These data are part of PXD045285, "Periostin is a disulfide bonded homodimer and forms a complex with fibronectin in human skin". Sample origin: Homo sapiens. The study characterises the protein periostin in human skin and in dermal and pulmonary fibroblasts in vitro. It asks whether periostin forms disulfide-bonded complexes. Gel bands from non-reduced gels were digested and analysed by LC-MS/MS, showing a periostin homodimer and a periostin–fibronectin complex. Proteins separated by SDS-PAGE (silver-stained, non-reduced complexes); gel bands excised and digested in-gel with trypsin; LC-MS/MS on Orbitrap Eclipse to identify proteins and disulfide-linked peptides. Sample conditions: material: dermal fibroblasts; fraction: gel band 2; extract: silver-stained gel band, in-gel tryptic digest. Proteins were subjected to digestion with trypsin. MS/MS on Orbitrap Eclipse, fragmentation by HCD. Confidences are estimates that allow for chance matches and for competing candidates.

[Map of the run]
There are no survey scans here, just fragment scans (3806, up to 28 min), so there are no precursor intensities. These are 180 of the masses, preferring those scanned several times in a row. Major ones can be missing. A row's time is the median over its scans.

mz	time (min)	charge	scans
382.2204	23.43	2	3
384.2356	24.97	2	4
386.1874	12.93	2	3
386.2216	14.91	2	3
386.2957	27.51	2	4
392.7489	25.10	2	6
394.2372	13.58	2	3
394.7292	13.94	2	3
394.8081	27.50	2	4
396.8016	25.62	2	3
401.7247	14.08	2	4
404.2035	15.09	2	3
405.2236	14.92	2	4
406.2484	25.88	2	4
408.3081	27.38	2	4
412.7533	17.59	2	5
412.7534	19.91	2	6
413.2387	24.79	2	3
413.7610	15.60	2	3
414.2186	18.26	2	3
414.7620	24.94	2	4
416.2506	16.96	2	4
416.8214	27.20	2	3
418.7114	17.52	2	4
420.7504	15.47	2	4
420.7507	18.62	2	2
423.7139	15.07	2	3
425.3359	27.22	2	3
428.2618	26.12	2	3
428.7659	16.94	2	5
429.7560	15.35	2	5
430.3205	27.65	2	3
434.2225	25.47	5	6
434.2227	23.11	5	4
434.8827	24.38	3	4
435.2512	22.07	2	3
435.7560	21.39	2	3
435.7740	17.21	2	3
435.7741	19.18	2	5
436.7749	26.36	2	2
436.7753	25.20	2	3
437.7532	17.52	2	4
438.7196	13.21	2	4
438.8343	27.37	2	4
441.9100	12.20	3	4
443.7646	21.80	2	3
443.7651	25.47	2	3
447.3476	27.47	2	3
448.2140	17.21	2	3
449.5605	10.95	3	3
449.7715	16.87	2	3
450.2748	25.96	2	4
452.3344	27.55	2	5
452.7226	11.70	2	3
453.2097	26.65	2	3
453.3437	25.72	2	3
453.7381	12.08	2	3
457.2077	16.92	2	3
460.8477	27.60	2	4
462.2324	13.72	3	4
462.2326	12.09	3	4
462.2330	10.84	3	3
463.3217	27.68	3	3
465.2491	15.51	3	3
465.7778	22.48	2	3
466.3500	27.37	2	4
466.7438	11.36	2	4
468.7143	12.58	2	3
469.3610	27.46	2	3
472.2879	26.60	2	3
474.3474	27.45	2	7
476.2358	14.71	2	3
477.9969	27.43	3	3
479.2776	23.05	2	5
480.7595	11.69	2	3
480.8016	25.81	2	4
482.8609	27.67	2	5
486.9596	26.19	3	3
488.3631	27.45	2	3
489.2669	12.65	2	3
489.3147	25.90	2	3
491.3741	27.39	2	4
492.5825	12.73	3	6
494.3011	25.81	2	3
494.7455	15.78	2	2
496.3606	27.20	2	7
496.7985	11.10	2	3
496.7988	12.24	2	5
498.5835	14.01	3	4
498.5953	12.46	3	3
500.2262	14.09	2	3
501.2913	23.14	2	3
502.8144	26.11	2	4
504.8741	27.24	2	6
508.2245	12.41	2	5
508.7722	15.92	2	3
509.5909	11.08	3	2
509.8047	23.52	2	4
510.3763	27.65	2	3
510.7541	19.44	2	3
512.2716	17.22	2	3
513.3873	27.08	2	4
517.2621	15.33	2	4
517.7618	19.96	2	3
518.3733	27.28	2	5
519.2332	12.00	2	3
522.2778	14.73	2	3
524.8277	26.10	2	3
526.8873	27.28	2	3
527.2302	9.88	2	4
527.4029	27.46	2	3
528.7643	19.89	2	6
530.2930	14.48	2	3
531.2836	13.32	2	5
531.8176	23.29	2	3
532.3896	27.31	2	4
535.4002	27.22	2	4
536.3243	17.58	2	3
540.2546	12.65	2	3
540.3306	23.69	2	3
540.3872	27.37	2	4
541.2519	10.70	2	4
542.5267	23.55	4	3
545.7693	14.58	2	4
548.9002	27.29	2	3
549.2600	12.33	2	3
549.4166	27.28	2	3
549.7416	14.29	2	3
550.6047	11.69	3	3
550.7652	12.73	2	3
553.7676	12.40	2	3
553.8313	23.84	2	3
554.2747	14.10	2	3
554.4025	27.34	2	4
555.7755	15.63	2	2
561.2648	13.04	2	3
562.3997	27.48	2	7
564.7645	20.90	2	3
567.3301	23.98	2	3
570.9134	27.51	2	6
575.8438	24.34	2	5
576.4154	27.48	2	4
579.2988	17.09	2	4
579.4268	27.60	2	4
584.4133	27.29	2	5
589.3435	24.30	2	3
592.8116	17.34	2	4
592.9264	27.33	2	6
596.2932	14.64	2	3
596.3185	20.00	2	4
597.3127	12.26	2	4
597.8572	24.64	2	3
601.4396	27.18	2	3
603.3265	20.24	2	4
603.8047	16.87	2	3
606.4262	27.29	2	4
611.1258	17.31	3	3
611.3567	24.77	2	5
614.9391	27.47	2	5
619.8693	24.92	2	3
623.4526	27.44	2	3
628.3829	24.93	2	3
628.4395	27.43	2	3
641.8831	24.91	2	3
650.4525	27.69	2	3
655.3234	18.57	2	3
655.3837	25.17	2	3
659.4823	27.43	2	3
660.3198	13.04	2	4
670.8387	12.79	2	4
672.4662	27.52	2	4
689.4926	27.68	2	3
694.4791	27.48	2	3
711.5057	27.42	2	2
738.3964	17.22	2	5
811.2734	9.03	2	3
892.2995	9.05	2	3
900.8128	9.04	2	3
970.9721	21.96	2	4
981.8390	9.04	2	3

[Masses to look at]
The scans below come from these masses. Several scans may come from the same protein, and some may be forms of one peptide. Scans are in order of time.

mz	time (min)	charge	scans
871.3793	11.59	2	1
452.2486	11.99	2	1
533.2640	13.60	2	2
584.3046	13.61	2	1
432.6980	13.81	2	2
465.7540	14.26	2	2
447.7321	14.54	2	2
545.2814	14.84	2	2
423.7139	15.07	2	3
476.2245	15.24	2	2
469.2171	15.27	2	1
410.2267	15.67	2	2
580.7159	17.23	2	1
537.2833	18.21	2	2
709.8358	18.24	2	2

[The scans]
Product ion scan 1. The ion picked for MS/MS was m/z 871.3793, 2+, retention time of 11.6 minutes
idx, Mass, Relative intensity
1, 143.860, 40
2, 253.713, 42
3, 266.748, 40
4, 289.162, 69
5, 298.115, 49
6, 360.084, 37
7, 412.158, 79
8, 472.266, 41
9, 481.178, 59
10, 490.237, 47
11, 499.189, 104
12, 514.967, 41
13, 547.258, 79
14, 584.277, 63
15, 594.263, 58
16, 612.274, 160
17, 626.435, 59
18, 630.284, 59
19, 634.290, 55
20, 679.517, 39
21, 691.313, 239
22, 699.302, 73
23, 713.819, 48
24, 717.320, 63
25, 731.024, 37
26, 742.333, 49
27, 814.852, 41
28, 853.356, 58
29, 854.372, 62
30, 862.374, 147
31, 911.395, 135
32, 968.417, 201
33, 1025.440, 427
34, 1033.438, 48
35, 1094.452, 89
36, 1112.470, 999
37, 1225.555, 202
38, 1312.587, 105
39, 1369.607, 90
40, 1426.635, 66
Best hit: GGSGGGGSISGGGYGSGGGSGGR (confidence 0.99)
What each peak is: 289.162 -> y3, 490.237 -> y6, 547.258 -> y7, 634.290 -> y8, 691.313 -> y9, 854.372 -> y10, 911.395 -> y11, 968.417 -> y12, 1025.440 -> y13, 1112.470 -> y14, 1225.555 -> y15, 1312.587 -> y16, 1369.607 -> y17, 1426.635 -> y18, 713.819 -> y18++, 742.333 -> y19++, 630.284 -> b9, 717.320 -> b10, 1094.452 -> y14-H2O, 298.115 -> b5-H2O, 412.158 -> b7-H2O, 499.189 -> b8-H2O, 612.274 -> b9-H2O, 699.302 -> b10-H2O, 1033.438 -> b14-H2O, 862.374 -> precursor-H2O++

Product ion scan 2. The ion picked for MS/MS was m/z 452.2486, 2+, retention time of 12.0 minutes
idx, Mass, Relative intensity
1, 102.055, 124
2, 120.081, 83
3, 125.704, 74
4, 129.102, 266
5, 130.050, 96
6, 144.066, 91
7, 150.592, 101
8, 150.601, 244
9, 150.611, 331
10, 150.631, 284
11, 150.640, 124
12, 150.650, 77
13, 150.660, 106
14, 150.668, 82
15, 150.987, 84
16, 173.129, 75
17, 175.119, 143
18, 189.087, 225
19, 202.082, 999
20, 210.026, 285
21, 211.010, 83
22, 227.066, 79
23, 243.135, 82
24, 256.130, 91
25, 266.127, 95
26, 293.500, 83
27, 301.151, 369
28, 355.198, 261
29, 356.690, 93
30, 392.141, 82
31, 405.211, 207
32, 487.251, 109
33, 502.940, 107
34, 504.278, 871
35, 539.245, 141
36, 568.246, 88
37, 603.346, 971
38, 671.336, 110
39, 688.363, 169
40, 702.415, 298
Best hit: SNVVVTER (confidence 0.99)
What each peak is: 175.119 -> y1, 405.211 -> y3, 504.278 -> y4, 603.346 -> y5, 702.415 -> y6, 202.082 -> b2, 301.151 -> b3, 487.251 -> y4-NH3, 102.055 -> imm E

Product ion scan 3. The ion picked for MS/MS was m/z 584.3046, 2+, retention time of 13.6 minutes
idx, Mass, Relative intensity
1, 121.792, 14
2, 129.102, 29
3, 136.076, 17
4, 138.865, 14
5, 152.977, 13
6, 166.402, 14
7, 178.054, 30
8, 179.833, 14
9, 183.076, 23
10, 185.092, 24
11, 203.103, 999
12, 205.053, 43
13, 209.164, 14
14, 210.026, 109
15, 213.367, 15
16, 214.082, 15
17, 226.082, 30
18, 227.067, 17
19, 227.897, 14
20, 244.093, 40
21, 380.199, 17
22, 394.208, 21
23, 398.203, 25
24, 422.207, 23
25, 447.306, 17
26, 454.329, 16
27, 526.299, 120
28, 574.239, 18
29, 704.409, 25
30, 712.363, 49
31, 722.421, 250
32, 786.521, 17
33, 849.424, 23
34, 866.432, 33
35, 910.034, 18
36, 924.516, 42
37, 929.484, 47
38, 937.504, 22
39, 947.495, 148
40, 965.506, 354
Best hit: ENPVKGSPGVPS (confidence 0.75)
What each peak is: 203.103 -> y2, 924.516 -> y10, 244.093 -> b2, 712.363 -> b7, 866.432 -> b9, 965.506 -> b10, 185.092 -> y2-H2O, 226.082 -> b2-H2O, 227.067 -> b2-NH3, 422.207 -> b4-H2O, 947.495 -> b10-H2O

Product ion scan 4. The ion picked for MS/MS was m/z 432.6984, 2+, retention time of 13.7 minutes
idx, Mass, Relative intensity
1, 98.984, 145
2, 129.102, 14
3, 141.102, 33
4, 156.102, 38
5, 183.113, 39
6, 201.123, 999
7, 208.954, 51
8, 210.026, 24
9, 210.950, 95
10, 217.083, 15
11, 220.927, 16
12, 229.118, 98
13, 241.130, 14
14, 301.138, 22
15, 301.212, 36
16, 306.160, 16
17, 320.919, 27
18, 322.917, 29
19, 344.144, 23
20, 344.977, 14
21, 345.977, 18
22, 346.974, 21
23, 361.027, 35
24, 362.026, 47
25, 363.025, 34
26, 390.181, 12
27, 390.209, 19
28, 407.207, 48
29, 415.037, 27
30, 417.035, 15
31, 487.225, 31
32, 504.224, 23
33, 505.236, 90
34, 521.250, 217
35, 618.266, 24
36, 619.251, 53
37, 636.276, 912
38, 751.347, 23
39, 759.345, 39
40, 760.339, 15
Best hit: VEDMQRS (confidence 0.95)
What each peak is: 390.209 -> y3, 521.250 -> y4, 636.276 -> y5, 229.118 -> b2, 344.144 -> b3, 759.345 -> b6, 504.224 -> y4-NH3, 618.266 -> y5-H2O, 619.251 -> y5-NH3, 201.123 -> a2

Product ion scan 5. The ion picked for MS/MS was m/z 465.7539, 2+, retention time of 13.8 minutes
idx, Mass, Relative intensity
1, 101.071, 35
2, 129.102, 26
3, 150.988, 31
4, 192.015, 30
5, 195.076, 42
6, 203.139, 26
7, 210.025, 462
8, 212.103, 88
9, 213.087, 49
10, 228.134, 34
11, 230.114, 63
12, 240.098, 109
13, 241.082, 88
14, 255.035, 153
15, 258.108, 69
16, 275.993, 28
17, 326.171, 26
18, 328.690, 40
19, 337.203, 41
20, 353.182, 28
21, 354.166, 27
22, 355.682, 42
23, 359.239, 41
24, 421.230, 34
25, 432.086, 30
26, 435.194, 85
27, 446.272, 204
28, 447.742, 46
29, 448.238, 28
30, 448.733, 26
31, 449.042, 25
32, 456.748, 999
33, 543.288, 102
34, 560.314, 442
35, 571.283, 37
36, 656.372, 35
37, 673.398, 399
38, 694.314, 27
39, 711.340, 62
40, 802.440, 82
Best hit: QELEKQR (confidence 0.90)
What each peak is: 560.314 -> y4, 673.398 -> y5, 337.203 -> y5++, 802.440 -> y6, 258.108 -> b2, 543.288 -> y4-NH3, 656.372 -> y5-NH3, 328.690 -> y5-NH3++, 240.098 -> b2-H2O, 241.082 -> b2-NH3, 353.182 -> b3-H2O, 354.166 -> b3-NH3, 101.071 -> a1, 230.114 -> a2, 456.748 -> precursor-H2O++

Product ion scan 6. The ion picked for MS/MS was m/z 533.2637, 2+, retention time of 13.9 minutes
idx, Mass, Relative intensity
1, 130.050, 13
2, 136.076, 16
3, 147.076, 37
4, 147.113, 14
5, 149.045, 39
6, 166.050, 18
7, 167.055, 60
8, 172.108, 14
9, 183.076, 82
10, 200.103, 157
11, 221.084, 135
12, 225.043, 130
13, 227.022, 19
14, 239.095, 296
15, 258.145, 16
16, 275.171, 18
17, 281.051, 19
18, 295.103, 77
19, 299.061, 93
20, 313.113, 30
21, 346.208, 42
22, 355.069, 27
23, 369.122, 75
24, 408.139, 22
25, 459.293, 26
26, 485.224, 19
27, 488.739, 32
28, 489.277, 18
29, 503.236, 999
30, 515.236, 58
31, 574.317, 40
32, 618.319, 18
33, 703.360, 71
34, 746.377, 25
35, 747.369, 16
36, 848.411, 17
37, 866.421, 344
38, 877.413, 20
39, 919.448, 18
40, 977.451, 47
Best hit: AQYEDIAQK (confidence 0.99)
What each peak is: 147.113 -> y1, 275.171 -> y2, 346.208 -> y3, 459.293 -> y4, 574.317 -> y5, 703.360 -> y6, 866.421 -> y7, 200.103 -> b2, 258.145 -> y2-NH3, 848.411 -> y7-H2O, 977.451 -> y8-NH3, 488.739 -> y8-H2O++, 183.076 -> b2-NH3, 172.108 -> a2, 408.139 -> int YED, 136.076 -> imm Y

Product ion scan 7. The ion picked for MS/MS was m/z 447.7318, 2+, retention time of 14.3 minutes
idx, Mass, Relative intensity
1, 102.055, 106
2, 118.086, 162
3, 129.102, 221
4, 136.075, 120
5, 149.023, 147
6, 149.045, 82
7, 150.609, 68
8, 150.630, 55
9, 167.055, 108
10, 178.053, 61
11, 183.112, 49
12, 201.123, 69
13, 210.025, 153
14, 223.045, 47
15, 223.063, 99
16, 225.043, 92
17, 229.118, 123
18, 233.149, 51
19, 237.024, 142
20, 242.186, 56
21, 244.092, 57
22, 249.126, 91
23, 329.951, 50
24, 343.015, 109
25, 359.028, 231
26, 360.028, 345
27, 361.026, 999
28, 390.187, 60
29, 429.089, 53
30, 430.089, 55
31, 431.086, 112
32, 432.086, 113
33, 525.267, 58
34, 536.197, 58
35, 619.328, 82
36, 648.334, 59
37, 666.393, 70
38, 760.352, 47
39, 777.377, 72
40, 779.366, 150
Best hit: LKYENEV (confidence 0.55)
What each peak is: 118.086 -> y1, 242.186 -> b2, 648.334 -> b5, 777.377 -> b6, 229.118 -> y2-H2O, 760.352 -> b6-NH3, 102.055 -> imm E, 136.075 -> imm Y

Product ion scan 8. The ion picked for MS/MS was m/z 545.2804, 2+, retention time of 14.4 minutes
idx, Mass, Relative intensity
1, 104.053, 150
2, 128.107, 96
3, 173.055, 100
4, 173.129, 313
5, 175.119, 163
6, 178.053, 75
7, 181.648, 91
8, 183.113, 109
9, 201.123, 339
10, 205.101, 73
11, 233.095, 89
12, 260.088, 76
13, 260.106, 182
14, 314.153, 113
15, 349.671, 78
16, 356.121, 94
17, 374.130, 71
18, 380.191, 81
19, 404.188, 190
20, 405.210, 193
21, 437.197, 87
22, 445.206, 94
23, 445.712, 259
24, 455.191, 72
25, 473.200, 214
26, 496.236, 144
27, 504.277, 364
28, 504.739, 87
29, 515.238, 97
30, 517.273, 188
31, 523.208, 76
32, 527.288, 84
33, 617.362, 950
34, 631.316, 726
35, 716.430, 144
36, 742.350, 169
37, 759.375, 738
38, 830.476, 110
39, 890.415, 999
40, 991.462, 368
Best hit: DGSNVIVTER (confidence 0.99)
What each peak is: 175.119 -> y1, 405.210 -> y3, 504.277 -> y4, 617.362 -> y5, 716.430 -> y6, 830.476 -> y7, 173.055 -> b2, 260.088 -> b3, 374.130 -> b4, 473.200 -> b5, 356.121 -> b4-H2O, 455.191 -> b5-H2O, 445.206 -> a5

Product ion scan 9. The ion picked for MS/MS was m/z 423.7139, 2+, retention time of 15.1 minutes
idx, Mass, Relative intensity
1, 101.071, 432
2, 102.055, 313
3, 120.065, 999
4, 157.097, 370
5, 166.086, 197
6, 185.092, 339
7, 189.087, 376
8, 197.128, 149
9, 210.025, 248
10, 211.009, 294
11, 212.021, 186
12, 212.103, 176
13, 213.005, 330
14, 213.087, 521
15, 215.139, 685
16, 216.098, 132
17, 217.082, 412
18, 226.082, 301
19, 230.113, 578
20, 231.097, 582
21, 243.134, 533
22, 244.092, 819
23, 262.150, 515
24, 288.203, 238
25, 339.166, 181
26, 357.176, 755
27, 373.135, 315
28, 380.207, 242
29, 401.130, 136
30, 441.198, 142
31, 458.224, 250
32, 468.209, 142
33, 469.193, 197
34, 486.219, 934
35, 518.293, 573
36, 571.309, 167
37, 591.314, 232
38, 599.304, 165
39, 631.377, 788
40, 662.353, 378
Best hit: LENEIQT (confidence 0.98)
What each peak is: 120.065 -> y1, 243.134 -> b2, 357.176 -> b3, 486.219 -> b4, 599.304 -> b5, 102.055 -> y1-H2O, 230.113 -> y2-H2O, 231.097 -> y2-NH3, 339.166 -> b3-H2O, 468.209 -> b4-H2O, 469.193 -> b4-NH3, 215.139 -> a2, 458.224 -> a4, 571.309 -> a5, 373.135 -> int ENE, 101.071 -> imm Q

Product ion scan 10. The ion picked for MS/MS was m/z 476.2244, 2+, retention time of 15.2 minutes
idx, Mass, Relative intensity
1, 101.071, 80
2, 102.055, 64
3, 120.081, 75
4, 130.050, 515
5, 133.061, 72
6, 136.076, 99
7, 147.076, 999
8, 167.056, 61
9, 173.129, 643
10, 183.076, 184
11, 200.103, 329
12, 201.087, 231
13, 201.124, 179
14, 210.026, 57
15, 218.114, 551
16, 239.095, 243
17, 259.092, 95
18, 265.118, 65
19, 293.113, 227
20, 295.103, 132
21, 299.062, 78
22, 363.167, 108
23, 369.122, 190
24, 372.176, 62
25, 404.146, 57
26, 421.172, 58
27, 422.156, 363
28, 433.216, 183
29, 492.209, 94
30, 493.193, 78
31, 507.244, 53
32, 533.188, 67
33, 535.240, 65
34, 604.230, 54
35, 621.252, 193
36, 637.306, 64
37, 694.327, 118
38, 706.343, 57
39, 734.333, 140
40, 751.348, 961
Best hit: AQYEEIAQ (confidence 0.99)
What each peak is: 147.076 -> y1, 218.114 -> y2, 200.103 -> b2, 363.167 -> b3, 492.209 -> b4, 621.252 -> b5, 734.333 -> b6, 130.050 -> y1-NH3, 201.087 -> y2-NH3, 183.076 -> b2-NH3, 604.230 -> b5-NH3, 706.343 -> a6, 259.092 -> int EE, 265.118 -> int YE-CO, 293.113 -> int YE, 372.176 -> int EEI, 404.146 -> int YEE-H2O, 421.172 -> int QYE, 422.156 -> int YEE, 535.240 -> int YEEI, 101.071 -> imm Q, 102.055 -> imm E, 136.076 -> imm Y

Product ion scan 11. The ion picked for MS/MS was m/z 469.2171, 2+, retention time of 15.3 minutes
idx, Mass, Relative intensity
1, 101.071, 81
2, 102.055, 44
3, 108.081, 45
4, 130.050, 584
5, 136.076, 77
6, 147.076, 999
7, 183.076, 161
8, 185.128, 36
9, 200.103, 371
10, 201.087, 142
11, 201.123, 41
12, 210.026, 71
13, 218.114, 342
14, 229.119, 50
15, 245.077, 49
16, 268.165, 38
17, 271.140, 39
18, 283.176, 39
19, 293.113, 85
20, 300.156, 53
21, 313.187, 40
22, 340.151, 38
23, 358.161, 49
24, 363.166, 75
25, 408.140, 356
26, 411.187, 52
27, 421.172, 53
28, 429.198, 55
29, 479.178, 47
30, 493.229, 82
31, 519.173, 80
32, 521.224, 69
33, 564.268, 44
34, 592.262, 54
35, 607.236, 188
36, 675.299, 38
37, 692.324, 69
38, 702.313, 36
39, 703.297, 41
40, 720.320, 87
Against scan 6, this peptide measures about 128.09 Da lighter. Shared peaks include scan 6's b2. Moved by the same mass: scan 6's y2 to 147.076 (y1 here), y3 to 218.114 (y2 here).
Best hit: AQYEDIAQ (confidence 0.99)
What each peak is: 147.076 -> y1, 218.114 -> y2, 200.103 -> b2, 363.166 -> b3, 607.236 -> b5, 720.320 -> b6, 130.050 -> y1-NH3, 201.087 -> y2-NH3, 313.187 -> y3-H2O, 429.198 -> y4-NH3, 183.076 -> b2-NH3, 702.313 -> b6-H2O, 703.297 -> b6-NH3, 692.324 -> a6, 185.128 -> int IA, 201.123 -> int DI-CO, 229.119 -> int DI, 245.077 -> int ED, 293.113 -> int YE, 300.156 -> int DIA, 340.151 -> int EDI-H2O, 358.161 -> int EDI, 408.140 -> int YED, 421.172 -> int QYE, 521.224 -> int YEDI, 101.071 -> imm Q, 102.055 -> imm E, 136.076 -> imm Y

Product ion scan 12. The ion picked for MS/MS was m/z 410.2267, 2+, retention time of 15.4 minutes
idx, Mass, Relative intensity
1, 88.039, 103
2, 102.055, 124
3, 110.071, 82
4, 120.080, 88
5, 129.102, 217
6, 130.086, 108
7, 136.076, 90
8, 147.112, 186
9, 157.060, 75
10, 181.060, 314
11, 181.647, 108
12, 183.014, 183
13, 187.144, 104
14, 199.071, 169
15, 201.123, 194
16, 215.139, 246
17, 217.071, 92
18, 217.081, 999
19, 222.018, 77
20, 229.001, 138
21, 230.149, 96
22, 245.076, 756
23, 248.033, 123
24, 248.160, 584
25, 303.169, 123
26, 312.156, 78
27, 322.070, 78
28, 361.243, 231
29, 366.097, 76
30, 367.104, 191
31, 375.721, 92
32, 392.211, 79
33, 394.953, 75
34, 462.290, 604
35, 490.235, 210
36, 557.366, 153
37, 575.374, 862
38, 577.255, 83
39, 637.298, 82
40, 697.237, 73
Best hit: DELTLTK (confidence 0.99)
What each peak is: 147.112 -> y1, 248.160 -> y2, 361.243 -> y3, 462.290 -> y4, 575.374 -> y5, 245.076 -> b2, 129.102 -> y1-H2O, 130.086 -> y1-NH3, 230.149 -> y2-H2O, 557.366 -> y5-H2O, 88.039 -> a1, 217.081 -> a2, 187.144 -> int LT-CO, 215.139 -> int LT, 102.055 -> imm E

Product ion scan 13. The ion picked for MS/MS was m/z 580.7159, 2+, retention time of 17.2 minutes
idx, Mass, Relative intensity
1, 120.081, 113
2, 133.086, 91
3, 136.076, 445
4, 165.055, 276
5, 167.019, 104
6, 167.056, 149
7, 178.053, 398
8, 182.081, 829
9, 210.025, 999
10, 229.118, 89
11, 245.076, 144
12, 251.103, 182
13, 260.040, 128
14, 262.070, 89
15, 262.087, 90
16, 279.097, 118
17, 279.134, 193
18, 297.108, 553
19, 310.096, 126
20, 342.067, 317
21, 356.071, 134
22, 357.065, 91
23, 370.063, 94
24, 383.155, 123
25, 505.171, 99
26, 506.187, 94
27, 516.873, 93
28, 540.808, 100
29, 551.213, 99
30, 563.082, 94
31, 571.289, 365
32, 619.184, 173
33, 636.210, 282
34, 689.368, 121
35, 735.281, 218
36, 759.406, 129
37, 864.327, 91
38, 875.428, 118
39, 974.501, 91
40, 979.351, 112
Best hit: NM[Oxidation]QDMVEDY (confidence 0.98)
What each peak is: 182.081 -> y1, 297.108 -> y2, 262.087 -> b2, 505.171 -> b4, 636.210 -> b5, 735.281 -> b6, 864.327 -> b7, 979.351 -> b8, 279.097 -> y2-H2O, 619.184 -> b5-NH3, 136.076 -> imm Y

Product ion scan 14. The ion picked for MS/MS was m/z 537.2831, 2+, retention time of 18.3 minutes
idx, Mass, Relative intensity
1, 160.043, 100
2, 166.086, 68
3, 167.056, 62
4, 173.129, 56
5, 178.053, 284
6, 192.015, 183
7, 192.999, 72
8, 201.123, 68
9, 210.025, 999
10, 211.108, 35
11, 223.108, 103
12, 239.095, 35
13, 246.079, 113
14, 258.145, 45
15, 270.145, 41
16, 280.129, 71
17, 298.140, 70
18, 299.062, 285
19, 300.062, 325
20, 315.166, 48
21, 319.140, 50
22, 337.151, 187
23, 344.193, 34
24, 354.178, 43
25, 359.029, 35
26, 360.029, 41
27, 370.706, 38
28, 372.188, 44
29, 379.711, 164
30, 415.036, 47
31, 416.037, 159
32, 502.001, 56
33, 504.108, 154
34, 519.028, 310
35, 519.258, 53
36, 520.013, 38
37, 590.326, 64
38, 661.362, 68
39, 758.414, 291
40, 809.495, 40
Best hit: not identified

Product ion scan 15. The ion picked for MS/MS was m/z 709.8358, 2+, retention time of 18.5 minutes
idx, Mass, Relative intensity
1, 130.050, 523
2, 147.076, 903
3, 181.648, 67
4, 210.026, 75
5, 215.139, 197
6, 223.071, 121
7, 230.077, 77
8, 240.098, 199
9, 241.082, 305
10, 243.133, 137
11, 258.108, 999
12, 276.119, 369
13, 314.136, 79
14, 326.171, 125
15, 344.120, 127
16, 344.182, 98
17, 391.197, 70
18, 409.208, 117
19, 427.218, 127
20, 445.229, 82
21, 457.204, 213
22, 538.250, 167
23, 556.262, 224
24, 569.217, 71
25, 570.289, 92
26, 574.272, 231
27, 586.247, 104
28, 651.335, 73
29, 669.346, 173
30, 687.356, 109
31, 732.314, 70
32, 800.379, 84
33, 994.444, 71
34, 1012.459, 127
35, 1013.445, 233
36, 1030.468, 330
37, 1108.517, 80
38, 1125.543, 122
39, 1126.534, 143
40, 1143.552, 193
Best hit: ELTTEIDNNIEQ (confidence 0.99)
What each peak is: 147.076 -> y1, 276.119 -> y2, 732.314 -> y6, 243.133 -> b2, 344.182 -> b3, 445.229 -> b4, 574.272 -> b5, 687.356 -> b6, 1030.468 -> b9, 1143.552 -> b10, 130.050 -> y1-NH3, 258.108 -> y2-H2O, 326.171 -> b3-H2O, 427.218 -> b4-H2O, 556.262 -> b5-H2O, 669.346 -> b6-H2O, 1012.459 -> b9-H2O, 1013.445 -> b9-NH3, 1125.543 -> b10-H2O, 1126.534 -> b10-NH3, 215.139 -> a2, 230.077 -> int DN, 344.120 -> int DNN, 457.204 -> int IDNN

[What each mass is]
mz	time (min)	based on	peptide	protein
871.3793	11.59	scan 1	GGSGGGGSISGGGYGSGGGSGGR	KRT2 (or a close relative), a contaminant
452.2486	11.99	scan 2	SNVVVTER	DSG1, a contaminant
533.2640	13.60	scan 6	AQYEDIAQK	KRT1 (or a close relative), a contaminant
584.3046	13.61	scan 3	ENPVKGSPGVPS (uncertain)	CDSN, a contaminant, if the peptide is right
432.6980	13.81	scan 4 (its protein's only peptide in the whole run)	VEDMQRS	GOLGA3 (rests on one peptide)
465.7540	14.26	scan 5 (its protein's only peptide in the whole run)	QELEKQR	PLEC (or a close relative) (rests on one peptide)
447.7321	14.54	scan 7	LKYENEV (uncertain)	KRT10 (or a close relative), a contaminant, if the peptide is right
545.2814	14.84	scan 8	DGSNVIVTER	DSG1, a contaminant
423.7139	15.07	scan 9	LENEIQT	KRT10 (or a close relative), a contaminant
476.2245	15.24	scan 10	AQYEEIAQ	KRT2 (or a close relative), a contaminant
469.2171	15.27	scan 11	AQYEDIAQ	KRT1 (or a close relative), a contaminant
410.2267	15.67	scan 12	DELTLTK	KRT10 (or a close relative), a contaminant
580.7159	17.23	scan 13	NM[Oxidation]QDMVEDY	KRT1 (or a close relative), a contaminant
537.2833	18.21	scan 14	no label	-
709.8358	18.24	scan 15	ELTTEIDNNIEQ	KRT10 (or a close relative), a contaminant

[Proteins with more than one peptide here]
- Scans 1 and 10: 2 peptides of Keratin, type II cytoskeletal 2 epidermal (KRT2, P35908), a common contaminant. These scans cover residues 354-361 and 550-572 of its 639 residues. 1 of the peptides could also come from a close relative.
- Scans 2 and 8: 2 peptides of Desmoglein-1 (DSG1, Q02413), a common contaminant. These scans cover residues 860-867 and 888-897 of its 1049 residues.
- Scans 6, 11 and 13: 3 peptides of Keratin, type II cytoskeletal 1 (KRT1, P04264), a common contaminant. These scans cover residues 258-266 and 356-364 of its 644 residues. 1 of the peptides could also come from a close relative.
- Scans 9, 12 and 15: 3 peptides of Keratin, type I cytoskeletal 10 (KRT10, P13645), a common contaminant. These scans cover residues 260-266, 346-357 and 442-448 of its 584 residues. Scan 7 may belong here too.